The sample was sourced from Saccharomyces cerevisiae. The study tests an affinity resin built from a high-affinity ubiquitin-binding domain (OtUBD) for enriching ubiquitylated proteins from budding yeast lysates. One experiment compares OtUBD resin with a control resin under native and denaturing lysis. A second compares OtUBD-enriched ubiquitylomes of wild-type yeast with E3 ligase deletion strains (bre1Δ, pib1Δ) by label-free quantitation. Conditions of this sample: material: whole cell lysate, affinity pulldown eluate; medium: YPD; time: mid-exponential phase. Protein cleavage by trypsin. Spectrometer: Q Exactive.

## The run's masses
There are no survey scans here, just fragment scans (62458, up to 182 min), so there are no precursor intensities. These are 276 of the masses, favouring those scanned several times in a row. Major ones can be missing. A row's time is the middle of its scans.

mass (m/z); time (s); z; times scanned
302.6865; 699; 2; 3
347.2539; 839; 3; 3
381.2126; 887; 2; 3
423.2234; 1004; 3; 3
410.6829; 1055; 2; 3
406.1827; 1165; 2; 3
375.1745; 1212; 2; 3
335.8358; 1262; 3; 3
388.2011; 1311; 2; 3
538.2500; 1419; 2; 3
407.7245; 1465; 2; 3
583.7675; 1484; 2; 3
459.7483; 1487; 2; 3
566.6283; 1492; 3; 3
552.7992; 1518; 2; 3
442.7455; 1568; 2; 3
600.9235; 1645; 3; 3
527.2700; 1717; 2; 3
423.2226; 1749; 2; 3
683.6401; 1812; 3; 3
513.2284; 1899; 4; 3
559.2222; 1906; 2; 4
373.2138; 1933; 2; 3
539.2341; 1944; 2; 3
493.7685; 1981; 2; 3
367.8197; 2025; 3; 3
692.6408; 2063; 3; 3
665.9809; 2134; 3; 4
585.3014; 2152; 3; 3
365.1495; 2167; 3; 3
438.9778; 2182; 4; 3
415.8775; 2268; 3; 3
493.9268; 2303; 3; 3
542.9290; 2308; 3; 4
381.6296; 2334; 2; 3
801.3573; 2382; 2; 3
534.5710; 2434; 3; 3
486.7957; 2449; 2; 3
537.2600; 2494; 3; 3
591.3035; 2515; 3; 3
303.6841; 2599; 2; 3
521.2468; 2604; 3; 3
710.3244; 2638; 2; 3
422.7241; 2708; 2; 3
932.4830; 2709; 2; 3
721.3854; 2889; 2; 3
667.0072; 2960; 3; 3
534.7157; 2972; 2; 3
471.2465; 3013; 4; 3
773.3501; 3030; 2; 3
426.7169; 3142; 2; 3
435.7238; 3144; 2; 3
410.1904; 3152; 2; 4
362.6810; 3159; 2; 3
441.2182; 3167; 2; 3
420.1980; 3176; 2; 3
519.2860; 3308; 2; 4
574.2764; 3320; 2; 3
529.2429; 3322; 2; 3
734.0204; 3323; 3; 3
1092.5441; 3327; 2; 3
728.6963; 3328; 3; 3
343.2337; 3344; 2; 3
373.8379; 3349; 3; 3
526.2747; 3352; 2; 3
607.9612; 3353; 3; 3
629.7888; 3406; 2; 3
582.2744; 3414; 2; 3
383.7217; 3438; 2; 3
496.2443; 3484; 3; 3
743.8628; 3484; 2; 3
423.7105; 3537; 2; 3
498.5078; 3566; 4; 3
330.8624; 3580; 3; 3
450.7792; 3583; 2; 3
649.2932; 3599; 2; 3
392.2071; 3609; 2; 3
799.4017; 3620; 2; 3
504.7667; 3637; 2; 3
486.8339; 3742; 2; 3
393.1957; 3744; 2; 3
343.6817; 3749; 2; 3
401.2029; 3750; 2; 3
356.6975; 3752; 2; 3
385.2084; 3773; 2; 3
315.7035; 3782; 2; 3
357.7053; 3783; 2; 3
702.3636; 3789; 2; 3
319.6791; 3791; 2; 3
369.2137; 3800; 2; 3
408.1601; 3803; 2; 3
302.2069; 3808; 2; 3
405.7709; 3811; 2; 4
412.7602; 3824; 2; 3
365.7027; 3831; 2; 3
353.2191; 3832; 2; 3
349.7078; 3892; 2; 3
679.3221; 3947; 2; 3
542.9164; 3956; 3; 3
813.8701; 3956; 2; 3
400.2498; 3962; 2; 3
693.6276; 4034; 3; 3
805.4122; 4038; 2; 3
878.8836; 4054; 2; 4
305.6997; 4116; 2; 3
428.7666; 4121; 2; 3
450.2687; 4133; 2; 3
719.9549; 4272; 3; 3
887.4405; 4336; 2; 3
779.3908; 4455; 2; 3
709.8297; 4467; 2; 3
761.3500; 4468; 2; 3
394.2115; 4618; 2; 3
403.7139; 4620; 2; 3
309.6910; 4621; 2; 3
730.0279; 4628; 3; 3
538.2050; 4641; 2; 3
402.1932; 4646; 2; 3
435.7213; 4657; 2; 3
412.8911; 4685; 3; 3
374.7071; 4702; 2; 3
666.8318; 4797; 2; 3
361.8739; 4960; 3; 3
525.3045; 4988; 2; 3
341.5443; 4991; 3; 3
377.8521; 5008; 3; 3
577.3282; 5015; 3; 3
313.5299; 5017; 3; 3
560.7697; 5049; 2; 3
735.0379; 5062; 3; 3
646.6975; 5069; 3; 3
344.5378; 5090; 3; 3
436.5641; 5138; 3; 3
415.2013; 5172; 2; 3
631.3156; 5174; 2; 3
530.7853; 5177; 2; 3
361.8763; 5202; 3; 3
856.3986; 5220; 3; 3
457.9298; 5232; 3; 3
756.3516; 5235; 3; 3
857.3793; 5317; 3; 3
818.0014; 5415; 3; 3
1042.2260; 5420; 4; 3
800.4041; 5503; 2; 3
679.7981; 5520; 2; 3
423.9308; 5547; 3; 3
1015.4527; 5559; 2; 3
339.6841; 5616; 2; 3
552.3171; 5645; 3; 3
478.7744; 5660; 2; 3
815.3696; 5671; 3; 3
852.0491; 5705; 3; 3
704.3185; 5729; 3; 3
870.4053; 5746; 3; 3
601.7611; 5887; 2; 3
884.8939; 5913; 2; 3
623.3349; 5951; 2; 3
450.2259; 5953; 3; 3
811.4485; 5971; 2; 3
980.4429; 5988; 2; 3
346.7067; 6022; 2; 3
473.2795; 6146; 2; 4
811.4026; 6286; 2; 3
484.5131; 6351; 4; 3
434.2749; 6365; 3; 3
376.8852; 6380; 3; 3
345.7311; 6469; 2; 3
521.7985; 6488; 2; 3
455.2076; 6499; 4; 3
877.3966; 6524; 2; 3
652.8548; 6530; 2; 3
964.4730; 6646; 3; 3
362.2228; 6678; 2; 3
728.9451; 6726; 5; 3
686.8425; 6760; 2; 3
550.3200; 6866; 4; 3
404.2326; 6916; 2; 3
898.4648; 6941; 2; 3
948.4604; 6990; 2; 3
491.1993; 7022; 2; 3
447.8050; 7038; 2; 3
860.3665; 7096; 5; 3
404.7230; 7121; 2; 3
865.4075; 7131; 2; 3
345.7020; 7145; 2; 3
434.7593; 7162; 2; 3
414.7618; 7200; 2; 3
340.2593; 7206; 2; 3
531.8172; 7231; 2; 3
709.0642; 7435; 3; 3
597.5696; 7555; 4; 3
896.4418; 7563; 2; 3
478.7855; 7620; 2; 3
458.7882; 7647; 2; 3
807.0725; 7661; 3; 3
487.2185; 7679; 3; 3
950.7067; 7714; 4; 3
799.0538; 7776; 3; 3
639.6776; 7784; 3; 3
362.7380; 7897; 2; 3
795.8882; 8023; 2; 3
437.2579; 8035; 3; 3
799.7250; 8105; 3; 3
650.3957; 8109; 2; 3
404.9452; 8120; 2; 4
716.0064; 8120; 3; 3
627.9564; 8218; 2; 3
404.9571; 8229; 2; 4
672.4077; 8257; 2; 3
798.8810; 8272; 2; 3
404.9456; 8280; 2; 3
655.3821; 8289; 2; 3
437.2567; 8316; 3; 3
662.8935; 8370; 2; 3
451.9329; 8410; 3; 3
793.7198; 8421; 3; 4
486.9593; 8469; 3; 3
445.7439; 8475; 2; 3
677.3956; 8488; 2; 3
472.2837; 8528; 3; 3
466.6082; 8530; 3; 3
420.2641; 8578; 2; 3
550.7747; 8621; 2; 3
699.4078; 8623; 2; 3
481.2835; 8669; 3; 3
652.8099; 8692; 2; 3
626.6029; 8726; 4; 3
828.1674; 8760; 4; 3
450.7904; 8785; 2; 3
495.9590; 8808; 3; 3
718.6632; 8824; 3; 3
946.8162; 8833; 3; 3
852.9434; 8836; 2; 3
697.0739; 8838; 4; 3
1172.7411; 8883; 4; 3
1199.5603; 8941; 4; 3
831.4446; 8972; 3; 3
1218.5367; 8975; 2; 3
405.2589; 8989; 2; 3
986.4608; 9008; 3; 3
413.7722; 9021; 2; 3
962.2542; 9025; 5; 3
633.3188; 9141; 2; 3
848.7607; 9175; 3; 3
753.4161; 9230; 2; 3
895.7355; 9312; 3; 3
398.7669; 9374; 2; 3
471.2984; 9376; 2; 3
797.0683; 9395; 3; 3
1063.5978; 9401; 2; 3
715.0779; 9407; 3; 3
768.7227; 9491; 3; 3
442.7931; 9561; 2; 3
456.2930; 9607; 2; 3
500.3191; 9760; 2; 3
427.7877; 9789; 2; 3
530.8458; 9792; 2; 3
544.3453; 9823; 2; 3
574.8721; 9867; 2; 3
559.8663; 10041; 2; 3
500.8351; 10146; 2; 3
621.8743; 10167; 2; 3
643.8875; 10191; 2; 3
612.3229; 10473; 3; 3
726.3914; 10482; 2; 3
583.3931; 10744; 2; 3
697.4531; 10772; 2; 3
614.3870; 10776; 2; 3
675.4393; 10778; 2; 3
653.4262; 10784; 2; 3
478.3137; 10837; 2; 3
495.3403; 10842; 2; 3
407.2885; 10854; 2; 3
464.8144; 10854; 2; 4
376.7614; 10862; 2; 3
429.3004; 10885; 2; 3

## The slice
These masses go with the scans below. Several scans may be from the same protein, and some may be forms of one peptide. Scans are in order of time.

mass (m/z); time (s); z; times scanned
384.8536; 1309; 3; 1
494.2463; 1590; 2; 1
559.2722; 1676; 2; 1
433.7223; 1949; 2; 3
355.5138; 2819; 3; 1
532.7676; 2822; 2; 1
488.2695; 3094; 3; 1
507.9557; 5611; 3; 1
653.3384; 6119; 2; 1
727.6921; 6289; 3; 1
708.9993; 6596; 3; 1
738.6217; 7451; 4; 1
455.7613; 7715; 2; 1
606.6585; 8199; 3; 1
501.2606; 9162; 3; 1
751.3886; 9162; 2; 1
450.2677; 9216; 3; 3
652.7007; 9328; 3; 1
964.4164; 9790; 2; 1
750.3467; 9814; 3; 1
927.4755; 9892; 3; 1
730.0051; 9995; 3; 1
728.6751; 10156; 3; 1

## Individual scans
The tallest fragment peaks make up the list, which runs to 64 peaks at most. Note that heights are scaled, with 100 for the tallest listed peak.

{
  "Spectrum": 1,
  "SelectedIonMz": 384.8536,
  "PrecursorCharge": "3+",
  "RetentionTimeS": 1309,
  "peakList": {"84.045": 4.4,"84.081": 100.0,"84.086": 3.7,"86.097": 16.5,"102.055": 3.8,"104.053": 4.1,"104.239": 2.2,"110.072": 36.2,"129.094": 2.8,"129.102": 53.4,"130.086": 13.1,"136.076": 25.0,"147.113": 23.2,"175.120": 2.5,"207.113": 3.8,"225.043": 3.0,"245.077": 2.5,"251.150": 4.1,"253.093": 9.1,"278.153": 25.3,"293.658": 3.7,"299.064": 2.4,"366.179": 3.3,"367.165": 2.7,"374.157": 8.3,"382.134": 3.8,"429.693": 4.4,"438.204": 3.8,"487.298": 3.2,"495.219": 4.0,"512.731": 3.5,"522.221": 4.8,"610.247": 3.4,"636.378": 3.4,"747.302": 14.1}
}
Peptide call: KHDLHEDMK
Posterior probability: 0.99
From: ATP-dependent RNA helicase DOB1 (MTR4, P47047)
Peak labels:
* 147.11 = y1
* 278.15 = y2
* 522.22 = y4
* 512.73 = y8^2+
* 438.20 = b7^2+
* 129.10 = y1-18
* 130.09 = y1-17
* 429.69 = b7-17^2+
* 366.18 = HDL internal
* 382.13 = HED internal
* 495.22 = DLHE internal
* 84.05 = Imm-E-18
* 84.08 = Imm-K-17
* 86.10 = Imm-L/I
* 102.06 = Imm-E
* 104.05 = Imm-M
* 110.07 = Imm-H

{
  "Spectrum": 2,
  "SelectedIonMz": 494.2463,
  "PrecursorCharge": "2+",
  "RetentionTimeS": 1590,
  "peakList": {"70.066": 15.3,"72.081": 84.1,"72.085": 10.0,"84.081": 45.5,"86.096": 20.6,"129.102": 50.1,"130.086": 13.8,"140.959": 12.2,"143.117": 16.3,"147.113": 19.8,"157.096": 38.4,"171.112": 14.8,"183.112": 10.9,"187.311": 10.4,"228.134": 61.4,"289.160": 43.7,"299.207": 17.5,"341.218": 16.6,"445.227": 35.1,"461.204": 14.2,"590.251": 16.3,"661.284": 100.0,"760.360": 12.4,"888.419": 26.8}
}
Peptide call: VGAVAEGDNR
Posterior probability: 0.99
From: Phosducin-like protein 2 (PLP2, Q12017)
Peak labels:
* 289.16 = y2
* 461.20 = y4
* 590.25 = y5
* 661.28 = y6
* 760.36 = y7
* 888.42 = y9
* 157.10 = b2
* 228.13 = b3
* 129.10 = a2
* 143.12 = AV-28 internal
* 171.11 = AV internal
* 72.08 = Imm-V

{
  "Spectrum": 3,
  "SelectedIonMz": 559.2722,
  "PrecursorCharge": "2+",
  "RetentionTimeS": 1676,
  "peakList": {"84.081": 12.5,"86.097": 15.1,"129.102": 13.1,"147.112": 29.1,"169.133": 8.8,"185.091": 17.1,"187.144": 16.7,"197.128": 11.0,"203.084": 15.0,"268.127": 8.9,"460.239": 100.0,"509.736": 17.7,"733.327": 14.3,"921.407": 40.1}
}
Peptide call: VPSTTGDPSEK
Posterior probability: 0.99
From: Serine/threonine protein kinase KIN1 (KIN1, P13185)
Peak labels:
* 147.11 = y1
* 460.24 = y4
* 733.33 = y7
* 921.41 = y9
* 509.74 = y10^2+
* 197.13 = b2
* 129.10 = y1-18
* 169.13 = a2
* 185.09 = PS internal
* 84.08 = Imm-K-17

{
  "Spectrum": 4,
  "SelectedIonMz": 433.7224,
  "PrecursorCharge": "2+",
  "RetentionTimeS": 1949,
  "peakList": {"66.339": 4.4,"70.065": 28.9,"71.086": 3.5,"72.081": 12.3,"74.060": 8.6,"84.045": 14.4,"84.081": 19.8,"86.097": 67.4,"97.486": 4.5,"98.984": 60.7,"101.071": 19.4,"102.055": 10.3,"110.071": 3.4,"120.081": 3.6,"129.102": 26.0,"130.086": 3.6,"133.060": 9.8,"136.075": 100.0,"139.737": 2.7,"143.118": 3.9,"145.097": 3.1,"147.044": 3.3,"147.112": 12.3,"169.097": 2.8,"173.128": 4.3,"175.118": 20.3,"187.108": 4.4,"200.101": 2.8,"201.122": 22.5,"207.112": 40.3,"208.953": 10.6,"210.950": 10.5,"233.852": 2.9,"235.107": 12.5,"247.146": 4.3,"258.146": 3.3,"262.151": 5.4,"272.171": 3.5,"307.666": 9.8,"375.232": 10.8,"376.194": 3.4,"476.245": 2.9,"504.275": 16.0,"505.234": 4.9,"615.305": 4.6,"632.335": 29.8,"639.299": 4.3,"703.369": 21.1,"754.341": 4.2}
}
Peptide call: YAQEISR
Posterior probability: 0.99
From: Uncharacterized protein YGL082W (YGL082W, P53155)
Peak labels:
* 175.12 = y1
* 262.15 = y2
* 375.23 = y3
* 504.28 = y4
* 632.34 = y5
* 703.37 = y6
* 235.11 = b2
* 615.31 = y5-17
* 307.67 = y5-18^2+
* 207.11 = a2
* 173.13 = IS-28 internal
* 200.10 = AQ internal
* 201.12 = IS internal
* 84.05 = Imm-E-18
* 86.10 = Imm-L/I
* 101.07 = Imm-Q
* 102.06 = Imm-E
* 136.08 = Imm-Y

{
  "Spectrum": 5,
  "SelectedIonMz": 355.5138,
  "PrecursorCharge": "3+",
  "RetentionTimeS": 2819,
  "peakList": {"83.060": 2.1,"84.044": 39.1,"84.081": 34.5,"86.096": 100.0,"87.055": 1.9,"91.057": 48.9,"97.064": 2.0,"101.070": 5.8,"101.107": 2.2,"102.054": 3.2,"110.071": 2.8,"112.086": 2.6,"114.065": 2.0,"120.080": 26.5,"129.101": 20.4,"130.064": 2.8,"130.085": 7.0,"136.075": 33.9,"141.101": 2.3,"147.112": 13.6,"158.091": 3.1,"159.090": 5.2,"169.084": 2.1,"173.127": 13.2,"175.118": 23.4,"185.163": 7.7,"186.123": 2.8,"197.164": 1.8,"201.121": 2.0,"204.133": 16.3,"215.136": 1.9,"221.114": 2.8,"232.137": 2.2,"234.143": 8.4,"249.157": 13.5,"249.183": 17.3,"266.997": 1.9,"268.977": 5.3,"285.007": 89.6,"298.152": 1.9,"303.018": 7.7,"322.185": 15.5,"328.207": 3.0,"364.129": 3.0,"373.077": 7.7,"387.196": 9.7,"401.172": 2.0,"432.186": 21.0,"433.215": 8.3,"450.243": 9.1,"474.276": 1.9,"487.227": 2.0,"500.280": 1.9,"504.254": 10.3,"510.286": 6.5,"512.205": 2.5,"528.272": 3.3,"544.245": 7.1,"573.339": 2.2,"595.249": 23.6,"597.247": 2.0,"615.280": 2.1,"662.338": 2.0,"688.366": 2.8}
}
Peptide call: KWDGQQFR
Posterior probability: 0.90
From: ATP-dependent RNA helicase DOB1 (MTR4, P47047)
Peak labels:
* 175.12 = y1
* 322.19 = y2
* 450.24 = y3
* 487.23 = b4
* 615.28 = b5
* 158.09 = y1-17
* 433.22 = y3-17
* 298.15 = b2-17
* 101.11 = a1
* 84.04 = Imm-Q-17
* 84.08 = Imm-K-17
* 101.07 = Imm-Q
* 112.09 = Imm-R-17
* 120.08 = Imm-F
* 159.09 = Imm-W

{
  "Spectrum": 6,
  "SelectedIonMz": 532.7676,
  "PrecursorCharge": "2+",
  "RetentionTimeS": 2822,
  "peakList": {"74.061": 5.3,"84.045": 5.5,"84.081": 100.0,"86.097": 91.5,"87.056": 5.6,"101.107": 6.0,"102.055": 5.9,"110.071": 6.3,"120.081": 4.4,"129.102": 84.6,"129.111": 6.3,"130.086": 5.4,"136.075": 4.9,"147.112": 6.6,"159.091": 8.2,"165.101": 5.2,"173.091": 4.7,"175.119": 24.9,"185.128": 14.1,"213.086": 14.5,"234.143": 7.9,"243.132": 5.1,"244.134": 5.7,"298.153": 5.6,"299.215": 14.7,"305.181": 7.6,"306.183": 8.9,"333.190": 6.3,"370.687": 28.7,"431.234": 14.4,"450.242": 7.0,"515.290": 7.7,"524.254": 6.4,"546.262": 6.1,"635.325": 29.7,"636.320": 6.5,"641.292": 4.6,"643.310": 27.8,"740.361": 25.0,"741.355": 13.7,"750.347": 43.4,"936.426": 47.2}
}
Peptide call: KWDGQQFR
Posterior probability: 0.99
From: ATP-dependent RNA helicase DOB1 (MTR4, P47047)
Peak labels:
* 175.12 = y1
* 450.24 = y3
* 635.33 = y5
* 750.35 = y6
* 936.43 = y7
* 298.15 = b2-17
* 101.11 = a1
* 524.25 = precursor-17^2+
* 84.05 = Imm-Q-17
* 84.08 = Imm-K-17
* 120.08 = Imm-F
* 159.09 = Imm-W

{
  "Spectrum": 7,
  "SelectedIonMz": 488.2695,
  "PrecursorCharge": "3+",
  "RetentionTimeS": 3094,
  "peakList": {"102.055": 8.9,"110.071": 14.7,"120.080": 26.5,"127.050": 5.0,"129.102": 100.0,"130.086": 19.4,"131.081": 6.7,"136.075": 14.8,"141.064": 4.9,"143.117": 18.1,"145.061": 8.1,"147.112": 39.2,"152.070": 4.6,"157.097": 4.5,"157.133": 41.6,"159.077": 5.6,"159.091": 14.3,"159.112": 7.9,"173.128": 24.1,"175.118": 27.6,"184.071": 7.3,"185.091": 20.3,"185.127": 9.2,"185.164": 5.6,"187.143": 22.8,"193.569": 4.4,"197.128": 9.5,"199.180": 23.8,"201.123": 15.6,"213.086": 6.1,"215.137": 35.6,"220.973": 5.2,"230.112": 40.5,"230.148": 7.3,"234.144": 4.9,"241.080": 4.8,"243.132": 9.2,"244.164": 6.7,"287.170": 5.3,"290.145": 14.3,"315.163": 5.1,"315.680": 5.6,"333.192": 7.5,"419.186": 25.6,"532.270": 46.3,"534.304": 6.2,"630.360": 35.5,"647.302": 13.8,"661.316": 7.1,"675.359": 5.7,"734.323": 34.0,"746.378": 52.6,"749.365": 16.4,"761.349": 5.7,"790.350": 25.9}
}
Peptide call: KDASTTTKPSLWK
Posterior probability: 0.55
Other contenders: other, probability 0.45
From: Membrane-bound O-acyltransferase GUP1 (GUP1, P53154), if the peptide is right
Peak labels:
* 147.11 = y1
* 333.19 = y2
* 630.36 = y5
* 315.68 = y5^2+
* 315.16 = b3
* 129.10 = y1-18
* 130.09 = y1-17
* 287.17 = a3
* 159.09 = Imm-W

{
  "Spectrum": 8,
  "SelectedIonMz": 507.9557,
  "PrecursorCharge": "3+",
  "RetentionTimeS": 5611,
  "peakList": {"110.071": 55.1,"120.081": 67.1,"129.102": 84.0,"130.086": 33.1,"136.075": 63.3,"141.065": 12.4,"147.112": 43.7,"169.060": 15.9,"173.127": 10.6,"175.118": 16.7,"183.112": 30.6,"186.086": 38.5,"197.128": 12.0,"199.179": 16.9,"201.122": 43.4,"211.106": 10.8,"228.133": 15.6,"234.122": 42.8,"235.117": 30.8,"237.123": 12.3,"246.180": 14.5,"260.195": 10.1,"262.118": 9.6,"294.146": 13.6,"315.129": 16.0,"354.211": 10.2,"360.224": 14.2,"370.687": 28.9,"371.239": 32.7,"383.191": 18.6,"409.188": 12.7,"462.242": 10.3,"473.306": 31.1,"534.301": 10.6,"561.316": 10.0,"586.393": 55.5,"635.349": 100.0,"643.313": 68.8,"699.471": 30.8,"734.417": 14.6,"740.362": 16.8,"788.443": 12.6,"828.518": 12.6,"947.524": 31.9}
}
Peptide call: LNPHINVVTYPVR
Posterior probability: 0.99
From: Adenylyltransferase and sulfurtransferase UBA4 (UBA4, P38820)
Peak labels:
* 175.12 = y1
* 371.24 = y3
* 534.30 = y4
* 635.35 = y5
* 734.42 = y6
* 947.52 = y8
* 228.13 = b2
* 462.24 = b4
* 788.44 = b7
* 354.21 = y3-17
* 211.11 = b2-17
* 110.07 = Imm-H
* 136.08 = Imm-Y

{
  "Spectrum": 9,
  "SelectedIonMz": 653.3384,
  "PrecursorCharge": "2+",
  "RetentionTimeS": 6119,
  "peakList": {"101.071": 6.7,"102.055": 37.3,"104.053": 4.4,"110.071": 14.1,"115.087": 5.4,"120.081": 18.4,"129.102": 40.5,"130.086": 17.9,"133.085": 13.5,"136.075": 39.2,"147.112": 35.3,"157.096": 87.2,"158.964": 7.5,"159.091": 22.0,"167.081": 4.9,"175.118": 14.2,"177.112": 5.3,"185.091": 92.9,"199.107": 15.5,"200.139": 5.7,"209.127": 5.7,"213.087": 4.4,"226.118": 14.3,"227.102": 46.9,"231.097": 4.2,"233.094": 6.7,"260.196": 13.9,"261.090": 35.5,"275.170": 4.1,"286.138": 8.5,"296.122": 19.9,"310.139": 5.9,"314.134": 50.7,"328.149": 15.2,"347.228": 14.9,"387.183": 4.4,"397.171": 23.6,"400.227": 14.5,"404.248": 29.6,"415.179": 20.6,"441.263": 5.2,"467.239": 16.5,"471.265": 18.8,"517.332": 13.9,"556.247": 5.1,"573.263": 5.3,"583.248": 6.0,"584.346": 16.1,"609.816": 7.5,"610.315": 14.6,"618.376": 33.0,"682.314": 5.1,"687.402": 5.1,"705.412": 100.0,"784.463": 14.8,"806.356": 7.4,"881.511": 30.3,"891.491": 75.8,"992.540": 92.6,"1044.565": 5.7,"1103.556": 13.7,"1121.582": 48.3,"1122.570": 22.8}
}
Peptide call: SPETWSTLGSIK
Posterior probability: 0.99
From: Assembly chaperone of RPL4 (ACL4, Q03771)
Peak labels:
* 147.11 = y1
* 260.20 = y2
* 347.23 = y3
* 404.25 = y4
* 517.33 = y5
* 618.38 = y6
* 705.41 = y7
* 891.49 = y8
* 992.54 = y9
* 1121.58 = y10
* 609.82 = y11^2+
* 185.09 = b2
* 314.13 = b3
* 415.18 = b4
* 129.10 = y1-18
* 130.09 = y1-17
* 687.40 = y7-18
* 167.08 = b2-18
* 296.12 = b3-18
* 397.17 = b4-18
* 583.25 = b5-18
* 157.10 = a2
* 286.14 = a3
* 199.11 = PE-28 internal
* 213.09 = ET-18 internal
* 227.10 = PE internal
* 231.10 = ET internal
* 310.14 = PET-18 internal
* 328.15 = PET internal
* 102.06 = Imm-E
* 159.09 = Imm-W

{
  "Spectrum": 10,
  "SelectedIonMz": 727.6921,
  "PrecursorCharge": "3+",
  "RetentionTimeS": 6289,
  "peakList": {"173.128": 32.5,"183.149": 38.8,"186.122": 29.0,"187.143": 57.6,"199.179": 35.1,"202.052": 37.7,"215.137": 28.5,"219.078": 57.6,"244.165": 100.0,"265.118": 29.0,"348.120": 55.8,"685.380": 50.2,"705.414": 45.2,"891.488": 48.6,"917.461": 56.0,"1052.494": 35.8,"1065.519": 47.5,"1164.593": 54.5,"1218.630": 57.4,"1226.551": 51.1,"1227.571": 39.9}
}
Peptide call: AM(+15.99)ELTEGKSPETWSTLGSIK
Posterior probability: 0.90
From: Assembly chaperone of RPL4 (ACL4, Q03771)
Peak labels:
* 705.41 = y7
* 891.49 = y8
* 1218.63 = y11
* 219.08 = b2
* 348.12 = b3

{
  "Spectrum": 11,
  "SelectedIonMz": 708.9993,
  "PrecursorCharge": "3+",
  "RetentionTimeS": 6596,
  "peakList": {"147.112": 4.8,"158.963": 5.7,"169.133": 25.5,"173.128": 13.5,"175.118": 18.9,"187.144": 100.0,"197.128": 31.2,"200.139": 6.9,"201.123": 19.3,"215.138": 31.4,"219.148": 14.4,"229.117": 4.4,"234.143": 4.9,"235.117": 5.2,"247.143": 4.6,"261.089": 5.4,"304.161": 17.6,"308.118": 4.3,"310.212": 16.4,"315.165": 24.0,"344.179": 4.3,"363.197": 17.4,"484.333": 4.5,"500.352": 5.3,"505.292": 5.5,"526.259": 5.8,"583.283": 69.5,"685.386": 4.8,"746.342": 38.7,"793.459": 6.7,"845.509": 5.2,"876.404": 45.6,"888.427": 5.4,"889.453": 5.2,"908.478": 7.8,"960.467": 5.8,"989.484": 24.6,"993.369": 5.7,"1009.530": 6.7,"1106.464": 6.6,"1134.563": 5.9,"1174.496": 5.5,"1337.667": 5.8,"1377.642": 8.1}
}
Peptide call: none found

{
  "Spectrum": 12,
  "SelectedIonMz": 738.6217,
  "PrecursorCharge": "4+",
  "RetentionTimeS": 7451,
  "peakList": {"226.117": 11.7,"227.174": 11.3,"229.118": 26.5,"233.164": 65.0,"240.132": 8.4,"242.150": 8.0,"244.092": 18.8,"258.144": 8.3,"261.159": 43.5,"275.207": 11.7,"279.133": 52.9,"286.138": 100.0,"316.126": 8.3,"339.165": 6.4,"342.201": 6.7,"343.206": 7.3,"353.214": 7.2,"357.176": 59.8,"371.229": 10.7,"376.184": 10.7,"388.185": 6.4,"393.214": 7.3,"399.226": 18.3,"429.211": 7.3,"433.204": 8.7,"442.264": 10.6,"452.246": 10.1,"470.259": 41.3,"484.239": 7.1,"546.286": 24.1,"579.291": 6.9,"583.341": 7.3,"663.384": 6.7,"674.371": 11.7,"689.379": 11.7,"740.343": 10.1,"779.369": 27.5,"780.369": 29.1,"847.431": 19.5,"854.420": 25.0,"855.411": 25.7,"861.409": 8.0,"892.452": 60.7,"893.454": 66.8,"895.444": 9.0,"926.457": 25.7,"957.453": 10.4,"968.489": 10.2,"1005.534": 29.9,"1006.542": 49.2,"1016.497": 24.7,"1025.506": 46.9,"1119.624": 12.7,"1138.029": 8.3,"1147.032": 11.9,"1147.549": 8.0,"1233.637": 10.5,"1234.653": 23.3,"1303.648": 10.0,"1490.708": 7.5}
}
Peptide call: GDLLFIDQPTGTGFSVEQNKDEGKIDK
Posterior probability: 0.90
From: Pheromone-processing carboxypeptidase KEX1 (KEX1, P09620)
Peak labels:
* 689.38 = y6
* 1303.65 = y11
* 847.43 = y15^2+
* 926.46 = y17^2+
* 1025.51 = y19^2+
* 1147.03 = y21^2+
* 286.14 = b3
* 399.23 = b4
* 546.29 = b5
* 579.29 = y10-17^2+
* 1016.50 = y19-18^2+
* 1138.03 = y21-18^2+
* 258.14 = a3
* 371.23 = a4
* 342.20 = DLL internal
* 357.18 = IDQ internal
* 376.18 = FID internal

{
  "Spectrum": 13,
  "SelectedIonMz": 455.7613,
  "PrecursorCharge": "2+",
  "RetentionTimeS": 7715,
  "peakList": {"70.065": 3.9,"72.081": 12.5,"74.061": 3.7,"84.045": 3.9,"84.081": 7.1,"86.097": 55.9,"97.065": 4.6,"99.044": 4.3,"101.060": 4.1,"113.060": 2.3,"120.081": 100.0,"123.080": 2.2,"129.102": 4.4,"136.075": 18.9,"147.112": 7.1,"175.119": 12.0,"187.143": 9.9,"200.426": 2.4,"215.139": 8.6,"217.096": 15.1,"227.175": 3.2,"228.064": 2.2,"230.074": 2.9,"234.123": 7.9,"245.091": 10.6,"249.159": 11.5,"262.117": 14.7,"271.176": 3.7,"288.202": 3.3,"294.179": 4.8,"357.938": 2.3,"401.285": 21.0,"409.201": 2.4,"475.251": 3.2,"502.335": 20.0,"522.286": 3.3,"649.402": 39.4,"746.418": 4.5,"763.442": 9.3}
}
Peptide call: FNFTLLR
Posterior probability: 0.99
From: Membrane-bound O-acyltransferase GUP1 (GUP1, P53154) (or a close relative)
Peak labels:
* 175.12 = y1
* 288.20 = y2
* 401.29 = y3
* 502.34 = y4
* 649.40 = y5
* 763.44 = y6
* 262.12 = b2
* 271.18 = y2-17
* 746.42 = y6-17
* 245.09 = b2-17
* 234.12 = a2
* 187.14 = TL-28 internal
* 215.14 = TL internal
* 227.18 = LL internal
* 74.06 = Imm-T
* 86.10 = Imm-L/I
* 120.08 = Imm-F

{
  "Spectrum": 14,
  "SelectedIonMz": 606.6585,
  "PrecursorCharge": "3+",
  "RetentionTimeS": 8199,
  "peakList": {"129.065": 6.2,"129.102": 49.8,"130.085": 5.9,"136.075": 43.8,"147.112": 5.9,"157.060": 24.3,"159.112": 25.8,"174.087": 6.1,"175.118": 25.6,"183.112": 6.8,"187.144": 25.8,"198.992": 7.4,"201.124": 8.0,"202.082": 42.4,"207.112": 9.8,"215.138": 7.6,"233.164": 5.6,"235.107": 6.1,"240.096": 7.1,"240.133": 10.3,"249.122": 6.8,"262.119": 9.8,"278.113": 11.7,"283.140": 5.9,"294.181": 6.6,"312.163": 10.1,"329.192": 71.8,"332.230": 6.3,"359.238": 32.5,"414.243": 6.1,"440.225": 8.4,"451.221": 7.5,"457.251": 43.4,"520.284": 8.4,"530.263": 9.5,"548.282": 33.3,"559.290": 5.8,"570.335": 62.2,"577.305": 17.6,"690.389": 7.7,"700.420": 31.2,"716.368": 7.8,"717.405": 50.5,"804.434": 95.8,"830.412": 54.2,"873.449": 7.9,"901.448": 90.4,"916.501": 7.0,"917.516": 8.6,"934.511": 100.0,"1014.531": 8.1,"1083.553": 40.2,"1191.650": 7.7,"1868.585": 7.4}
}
Peptide call: (-17.03)-QVVTHPANALSFLQPGR
Posterior probability: 0.99
From: ATP-dependent RNA helicase DOB1 (MTR4, P47047)
Peak labels:
* 175.12 = y1
* 329.19 = y3
* 457.25 = y4
* 570.34 = y5
* 717.41 = y6
* 804.43 = y7
* 917.52 = y8
* 548.28 = b5
* 716.37 = b7
* 830.41 = b8
* 901.45 = b9
* 1014.53 = b10
* 312.16 = y3-17
* 440.23 = y4-17
* 1083.55 = b11-18
* 183.11 = a2
* 520.28 = a5
* 873.45 = a9
* 201.12 = VT internal
* 207.11 = SF-28 internal
* 235.11 = SF internal
* 283.14 = PAN internal

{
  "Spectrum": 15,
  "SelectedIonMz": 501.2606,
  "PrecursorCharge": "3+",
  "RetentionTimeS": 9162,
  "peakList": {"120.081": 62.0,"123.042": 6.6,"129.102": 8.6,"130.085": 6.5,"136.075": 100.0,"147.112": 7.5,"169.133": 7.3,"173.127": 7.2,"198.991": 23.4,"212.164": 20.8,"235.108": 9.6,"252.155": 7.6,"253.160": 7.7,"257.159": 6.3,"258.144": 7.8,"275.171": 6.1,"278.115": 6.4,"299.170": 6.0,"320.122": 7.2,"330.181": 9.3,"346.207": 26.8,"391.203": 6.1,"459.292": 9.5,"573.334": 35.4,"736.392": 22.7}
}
Peptide call: FSIFGDVYNLAQK
Posterior probability: 0.99
From: CAAX prenyl protease 1 (STE24, P47154)
Peak labels:
* 147.11 = y1
* 275.17 = y2
* 346.21 = y3
* 459.29 = y4
* 573.33 = y5
* 736.39 = y6
* 235.11 = b2
* 129.10 = y1-18
* 130.09 = y1-17
* 257.16 = y2-18
* 258.14 = y2-17
* 330.18 = b3-18
* 278.12 = YN internal
* 299.17 = NLA internal
* 320.12 = FGD internal
* 120.08 = Imm-F
* 136.08 = Imm-Y

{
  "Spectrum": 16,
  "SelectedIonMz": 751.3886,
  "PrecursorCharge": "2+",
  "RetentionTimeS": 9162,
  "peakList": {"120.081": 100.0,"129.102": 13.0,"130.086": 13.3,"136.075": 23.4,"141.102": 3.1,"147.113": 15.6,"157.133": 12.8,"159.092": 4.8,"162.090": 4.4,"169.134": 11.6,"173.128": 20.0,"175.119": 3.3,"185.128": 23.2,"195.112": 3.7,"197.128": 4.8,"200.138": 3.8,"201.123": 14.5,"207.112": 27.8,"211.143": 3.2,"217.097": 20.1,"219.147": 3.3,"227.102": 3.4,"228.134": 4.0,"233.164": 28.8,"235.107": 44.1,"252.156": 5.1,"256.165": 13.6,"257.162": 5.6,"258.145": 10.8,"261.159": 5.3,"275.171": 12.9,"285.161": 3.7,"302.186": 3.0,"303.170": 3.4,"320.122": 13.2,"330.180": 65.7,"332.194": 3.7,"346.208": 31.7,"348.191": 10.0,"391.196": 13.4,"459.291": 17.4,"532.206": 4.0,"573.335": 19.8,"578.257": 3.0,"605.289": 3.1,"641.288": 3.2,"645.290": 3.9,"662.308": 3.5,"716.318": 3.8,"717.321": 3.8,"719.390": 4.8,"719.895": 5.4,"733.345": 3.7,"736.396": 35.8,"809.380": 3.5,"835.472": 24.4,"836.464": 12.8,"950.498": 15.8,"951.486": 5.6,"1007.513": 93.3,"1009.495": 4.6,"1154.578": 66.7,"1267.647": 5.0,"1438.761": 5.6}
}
The same neutral mass as scan 15, in a different charge state and at about the same time. Recurring here: that scan's b2, y1, y2, y3, y4, y5 and y6.
Peptide call: FSIFGDVYNLAQK
Posterior probability: 0.99
From: CAAX prenyl protease 1 (STE24, P47154)
Peak labels:
* 147.11 = y1
* 275.17 = y2
* 346.21 = y3
* 459.29 = y4
* 573.34 = y5
* 736.40 = y6
* 835.47 = y7
* 950.50 = y8
* 1007.51 = y9
* 1154.58 = y10
* 235.11 = b2
* 348.19 = b3
* 129.10 = y1-18
* 130.09 = y1-17
* 257.16 = y2-18
* 258.15 = y2-17
* 217.10 = b2-18
* 330.18 = b3-18
* 207.11 = a2
* 157.13 = LA-28 internal
* 173.13 = SI-28 internal
* 185.13 = LA internal
* 200.14 = NL-28 internal
* 201.12 = SI internal
* 228.13 = NL internal
* 233.16 = IF-28 internal
* 261.16 = IF internal
* 320.12 = FGD internal
* 391.20 = YNL internal
* 120.08 = Imm-F
* 136.08 = Imm-Y

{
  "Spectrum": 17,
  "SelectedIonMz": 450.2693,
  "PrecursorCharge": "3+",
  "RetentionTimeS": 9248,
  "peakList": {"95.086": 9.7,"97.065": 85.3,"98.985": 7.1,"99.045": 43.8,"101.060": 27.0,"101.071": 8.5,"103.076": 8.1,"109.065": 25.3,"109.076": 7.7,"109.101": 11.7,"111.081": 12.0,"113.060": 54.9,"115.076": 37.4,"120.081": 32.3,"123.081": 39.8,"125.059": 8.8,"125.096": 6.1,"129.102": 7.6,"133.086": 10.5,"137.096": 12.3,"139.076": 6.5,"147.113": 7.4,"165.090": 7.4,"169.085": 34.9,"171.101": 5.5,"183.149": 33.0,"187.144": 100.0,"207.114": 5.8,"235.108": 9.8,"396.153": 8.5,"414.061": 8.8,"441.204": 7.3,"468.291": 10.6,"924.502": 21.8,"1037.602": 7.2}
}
Peptide call: none found

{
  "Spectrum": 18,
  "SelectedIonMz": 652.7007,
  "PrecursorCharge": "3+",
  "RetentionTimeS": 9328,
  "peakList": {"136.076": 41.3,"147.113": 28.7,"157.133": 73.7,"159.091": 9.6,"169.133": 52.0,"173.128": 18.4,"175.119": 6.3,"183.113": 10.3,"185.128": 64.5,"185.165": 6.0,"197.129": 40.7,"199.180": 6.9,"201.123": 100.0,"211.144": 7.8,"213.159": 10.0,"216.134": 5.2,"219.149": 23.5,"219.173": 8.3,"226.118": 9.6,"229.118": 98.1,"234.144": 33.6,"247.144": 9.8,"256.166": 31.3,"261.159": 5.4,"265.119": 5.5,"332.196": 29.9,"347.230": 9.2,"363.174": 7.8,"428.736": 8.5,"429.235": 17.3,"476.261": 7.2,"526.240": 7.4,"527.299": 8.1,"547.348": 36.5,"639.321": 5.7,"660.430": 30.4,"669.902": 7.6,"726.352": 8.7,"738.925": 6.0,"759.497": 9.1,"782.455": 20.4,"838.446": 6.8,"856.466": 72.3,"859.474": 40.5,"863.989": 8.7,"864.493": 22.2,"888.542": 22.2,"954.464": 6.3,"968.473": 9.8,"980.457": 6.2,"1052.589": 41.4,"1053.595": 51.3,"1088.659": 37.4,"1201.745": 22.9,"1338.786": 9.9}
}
Peptide call: VEYPQHLSIEVISLLSK via the M+1 peak
Posterior probability: 0.99
From: Serine/threonine protein kinase KIN1 (KIN1, P13185)
Peak labels:
* 147.11 = y1
* 234.14 = y2
* 347.23 = y3
* 547.35 = y5
* 660.43 = y6
* 759.50 = y7
* 888.54 = y8
* 1088.66 = y10
* 1201.75 = y11
* 1338.79 = y12
* 669.90 = y12^2+
* 782.46 = y14^2+
* 863.99 = y15^2+
* 229.12 = b2
* 954.46 = b8
* 216.13 = y2-18
* 639.32 = b11-18^2+
* 201.12 = a2
* 185.17 = VI-28 internal
* 213.16 = VI internal
* 226.12 = PQ internal
* 363.17 = PQH internal
* 429.24 = SIEV internal
* 476.26 = PQHL internal
* 526.24 = YPQH internal
* 136.08 = Imm-Y
* 864.49 = y15^2+ 13C

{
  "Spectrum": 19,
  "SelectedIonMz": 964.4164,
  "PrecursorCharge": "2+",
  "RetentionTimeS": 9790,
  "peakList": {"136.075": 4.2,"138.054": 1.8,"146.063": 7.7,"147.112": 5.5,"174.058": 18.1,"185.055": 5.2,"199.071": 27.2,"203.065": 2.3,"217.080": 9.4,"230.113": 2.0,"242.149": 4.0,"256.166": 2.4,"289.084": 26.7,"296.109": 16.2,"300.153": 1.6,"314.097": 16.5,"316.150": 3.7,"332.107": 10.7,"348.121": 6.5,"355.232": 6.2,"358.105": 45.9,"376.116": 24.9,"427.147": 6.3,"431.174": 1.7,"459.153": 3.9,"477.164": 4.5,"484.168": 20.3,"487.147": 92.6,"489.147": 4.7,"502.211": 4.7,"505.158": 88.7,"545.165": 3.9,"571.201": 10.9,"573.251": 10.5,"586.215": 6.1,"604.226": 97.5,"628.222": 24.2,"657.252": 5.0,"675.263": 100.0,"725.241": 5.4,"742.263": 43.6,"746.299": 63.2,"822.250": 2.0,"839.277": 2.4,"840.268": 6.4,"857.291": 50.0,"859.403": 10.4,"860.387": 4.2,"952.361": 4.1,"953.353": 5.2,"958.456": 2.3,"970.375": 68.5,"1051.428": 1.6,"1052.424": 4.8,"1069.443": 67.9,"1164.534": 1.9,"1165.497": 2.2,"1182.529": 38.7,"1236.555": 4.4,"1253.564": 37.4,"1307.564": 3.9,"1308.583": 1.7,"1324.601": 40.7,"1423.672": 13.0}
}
Peptide call: (+42.01)-MDSEVAALVIDNGSGMC(+45.99)K
Posterior probability: 0.99
From: Actin (ACT1, P60010)
Peak labels:
* 147.11 = y1
* 296.11 = y2
* 427.15 = y3
* 484.17 = y4
* 571.20 = y5
* 628.22 = y6
* 742.26 = y7
* 857.29 = y8
* 970.38 = y9
* 1069.44 = y10
* 1182.53 = y11
* 1253.56 = y12
* 1324.60 = y13
* 1423.67 = y14
* 174.06 = b1
* 289.08 = b2
* 376.12 = b3
* 505.16 = b4
* 604.23 = b5
* 675.26 = b6
* 746.30 = b7
* 958.46 = b9
* 725.24 = y7-17
* 839.28 = y8-18
* 840.27 = y8-17
* 952.36 = y9-18
* 953.35 = y9-17
* 1051.43 = y10-18
* 1052.42 = y10-17
* 1165.50 = y11-17
* 1307.56 = y13-17
* 358.11 = b3-18
* 487.15 = b4-18
* 586.22 = b5-18
* 657.25 = b6-18
* 146.06 = a1
* 348.12 = a3
* 477.16 = a4
* 185.06 = DS-18 internal
* 199.07 = SE-18 internal
* 203.07 = DS internal
* 217.08 = SE internal
* 242.15 = VAA internal
* 256.17 = AAL internal
* 300.15 = EVA internal
* 314.10 = DSE-18 internal
* 316.15 = SEV internal
* 332.11 = DSE internal
* 355.23 = VAAL internal
* 431.17 = DSEV internal

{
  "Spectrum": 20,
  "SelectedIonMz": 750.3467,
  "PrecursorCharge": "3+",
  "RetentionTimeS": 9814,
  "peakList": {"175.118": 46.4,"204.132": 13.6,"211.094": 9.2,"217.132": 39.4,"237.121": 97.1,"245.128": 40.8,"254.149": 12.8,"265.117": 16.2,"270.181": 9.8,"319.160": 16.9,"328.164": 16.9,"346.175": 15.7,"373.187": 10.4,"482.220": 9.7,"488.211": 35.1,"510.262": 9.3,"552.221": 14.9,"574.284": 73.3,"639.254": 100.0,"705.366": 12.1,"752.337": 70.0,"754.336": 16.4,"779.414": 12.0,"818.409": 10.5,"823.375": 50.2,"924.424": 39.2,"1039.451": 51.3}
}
Peptide call: TYPFTLDPFQDTAISC(+45.99)IDR
Posterior probability: 0.90
From: ATP-dependent RNA helicase DOB1 (MTR4, P47047)
Peak labels:
* 175.12 = y1
* 552.22 = y4
* 639.25 = y5
* 752.34 = y6
* 823.38 = y7
* 924.42 = y8
* 1039.45 = y9
* 265.12 = b2
* 237.12 = a2
* 217.13 = PF-28 internal
* 245.13 = PF internal
* 328.16 = PFT-18 internal
* 346.18 = PFT internal
* 373.19 = PFQ internal
* 488.21 = DPFQ internal
* 574.28 = PFTLD internal

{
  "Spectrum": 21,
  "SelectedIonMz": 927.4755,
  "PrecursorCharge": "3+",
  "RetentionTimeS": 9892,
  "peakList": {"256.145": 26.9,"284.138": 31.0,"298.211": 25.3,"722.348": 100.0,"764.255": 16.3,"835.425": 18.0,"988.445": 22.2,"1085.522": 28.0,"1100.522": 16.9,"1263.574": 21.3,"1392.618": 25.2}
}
Peptide call: ALLIGN(+0.98)GWIDPNTQSLSYLPFAMEK via the M+1 peak
Posterior probability: 0.40
Other contenders: ALLIGNGWIDPNTQSLSYLPFAMEK via the M+2 peak, probability 0.10; ALLIGNGWIDPN(+0.98)TQSLSYLPFAMEK via the M+1 peak, probability 0.05; other, probability 0.45
From: Pheromone-processing carboxypeptidase KEX1 (KEX1, P09620), if the peptide is right
Peak labels for the leading candidate:
* 722.35 = y6
* 835.43 = y7
* 1085.52 = y9
* 298.21 = b3

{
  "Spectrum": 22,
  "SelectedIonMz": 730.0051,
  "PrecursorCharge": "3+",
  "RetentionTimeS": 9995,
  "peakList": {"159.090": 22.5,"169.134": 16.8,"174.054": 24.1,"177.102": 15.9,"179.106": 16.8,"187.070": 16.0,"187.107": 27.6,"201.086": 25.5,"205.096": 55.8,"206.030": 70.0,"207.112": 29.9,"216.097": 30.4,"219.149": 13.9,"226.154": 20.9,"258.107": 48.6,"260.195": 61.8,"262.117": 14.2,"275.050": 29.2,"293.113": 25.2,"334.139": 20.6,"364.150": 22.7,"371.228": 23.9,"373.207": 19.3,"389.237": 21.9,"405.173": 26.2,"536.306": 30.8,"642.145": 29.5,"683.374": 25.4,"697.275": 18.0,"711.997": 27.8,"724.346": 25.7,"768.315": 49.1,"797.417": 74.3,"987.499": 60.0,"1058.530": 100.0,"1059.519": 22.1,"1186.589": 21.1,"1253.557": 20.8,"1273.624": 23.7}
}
Peptide call: FGEAYEAFSQAW(+3.99)NFFELK
Posterior probability: 0.90
From: Assembly chaperone of RPL4 (ACL4, Q03771)
Peak labels:
* 260.20 = y2
* 389.24 = y3
* 536.31 = y4
* 683.37 = y5
* 797.42 = y6
* 987.50 = y7
* 1058.53 = y8
* 1186.59 = y9
* 1273.62 = y10
* 205.10 = b2
* 334.14 = b3
* 405.17 = b4
* 697.28 = b6
* 768.32 = b7
* 371.23 = y3-18
* 177.10 = a2
* 187.07 = GE internal
* 201.09 = EA internal
* 216.10 = SQ internal
* 258.11 = GEA internal
* 262.12 = AW(+3.99) internal
* 293.11 = YE internal
* 364.15 = EAY internal
* 159.09 = Imm-W

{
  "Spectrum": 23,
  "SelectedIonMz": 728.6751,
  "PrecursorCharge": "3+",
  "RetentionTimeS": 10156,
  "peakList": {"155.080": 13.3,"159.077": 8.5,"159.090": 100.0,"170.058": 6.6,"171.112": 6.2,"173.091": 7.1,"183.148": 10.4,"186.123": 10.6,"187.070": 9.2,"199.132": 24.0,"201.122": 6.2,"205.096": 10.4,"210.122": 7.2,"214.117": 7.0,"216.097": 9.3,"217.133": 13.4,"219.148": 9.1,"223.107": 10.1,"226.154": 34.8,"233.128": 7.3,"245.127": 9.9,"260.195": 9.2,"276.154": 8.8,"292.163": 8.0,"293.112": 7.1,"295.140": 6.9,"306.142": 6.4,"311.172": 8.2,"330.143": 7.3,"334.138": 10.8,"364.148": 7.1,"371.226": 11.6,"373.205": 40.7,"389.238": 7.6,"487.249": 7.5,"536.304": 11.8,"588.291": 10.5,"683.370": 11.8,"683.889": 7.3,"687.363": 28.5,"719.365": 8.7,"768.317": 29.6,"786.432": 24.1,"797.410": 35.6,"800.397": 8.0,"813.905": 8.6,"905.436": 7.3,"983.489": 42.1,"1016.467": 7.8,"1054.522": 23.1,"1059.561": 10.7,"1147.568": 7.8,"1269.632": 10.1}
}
Compared with scan 22, the neutral mass is about 3.99 Da lighter. Recurring here: scan 22's b2, b3, b7, y2, y3, y4, y5 and y6. Moved by the same mass: scan 22's y7 to 983.49, y8 to 1054.52, y10 to 1269.63.
Peptide call: FGEAYEAFSQAWNFFELK
Posterior probability: 0.99
From: Assembly chaperone of RPL4 (ACL4, Q03771)
Peak labels:
* 260.20 = y2
* 389.24 = y3
* 536.30 = y4
* 683.37 = y5
* 797.41 = y6
* 983.49 = y7
* 1054.52 = y8
* 1269.63 = y10
* 205.10 = b2
* 334.14 = b3
* 768.32 = b7
* 371.23 = y3-18
* 306.14 = a3
* 159.08 = GE-28 internal
* 187.07 = GE internal
* 216.10 = SQ internal
* 293.11 = YE internal
* 295.14 = FF internal
* 364.15 = EAY internal
* 159.09 = Imm-W

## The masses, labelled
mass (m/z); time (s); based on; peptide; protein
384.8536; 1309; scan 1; KHDLHEDMK; MTR4
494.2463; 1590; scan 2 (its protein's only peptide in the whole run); VGAVAEGDNR; PLP2 (rests on one peptide)
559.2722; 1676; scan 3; VPSTTGDPSEK; KIN1
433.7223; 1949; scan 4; YAQEISR; YGL082W
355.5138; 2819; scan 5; KWDGQQFR; MTR4
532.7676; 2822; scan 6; KWDGQQFR; MTR4
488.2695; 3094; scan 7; KDASTTTKPSLWK (uncertain); GUP1, if the peptide is right
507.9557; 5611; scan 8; LNPHINVVTYPVR; UBA4
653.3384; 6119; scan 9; SPETWSTLGSIK; ACL4
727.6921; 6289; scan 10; AM(+15.99)ELTEGKSPETWSTLGSIK; ACL4
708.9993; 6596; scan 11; unassigned; -
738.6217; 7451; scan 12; GDLLFIDQPTGTGFSVEQNKDEGKIDK; KEX1
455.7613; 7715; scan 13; FNFTLLR; GUP1 (or a close relative)
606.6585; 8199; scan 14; (-17.03)-QVVTHPANALSFLQPGR; MTR4
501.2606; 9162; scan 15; FSIFGDVYNLAQK; STE24
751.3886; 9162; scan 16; FSIFGDVYNLAQK; STE24
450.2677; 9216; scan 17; unassigned; -
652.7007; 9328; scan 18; VEYPQHLSIEVISLLSK via the M+1 peak; KIN1
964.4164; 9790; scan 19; (+42.01)-MDSEVAALVIDNGSGMC(+45.99)K; ACT1
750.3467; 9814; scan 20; TYPFTLDPFQDTAISC(+45.99)IDR; MTR4
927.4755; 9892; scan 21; ALLIGN(+0.98)GWIDPNTQSLSYLPFAMEK via the M+1 peak (only a guess); KEX1, if the peptide is right
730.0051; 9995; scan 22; FGEAYEAFSQAW(+3.99)NFFELK; ACL4
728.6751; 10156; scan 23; FGEAYEAFSQAWNFFELK; ACL4

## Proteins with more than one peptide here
- Scans 1, 5, 6, 14 and 20: 4 peptides of ATP-dependent RNA helicase DOB1 (MTR4, P47047). These scans cover residues 145-163, 523-530, 662-678 and 856-864 of its 1073 residues.
- Scans 3 and 18: 2 peptides of Serine/threonine protein kinase KIN1 (KIN1, P13185). These scans cover residues 361-377 and 625-635 of its 1064 residues.
- Scans 9, 10, 22 and 23: 3 peptides of Assembly chaperone of RPL4 (ACL4, Q03771). These scans cover residues 154-173 and 179-196 of its 387 residues.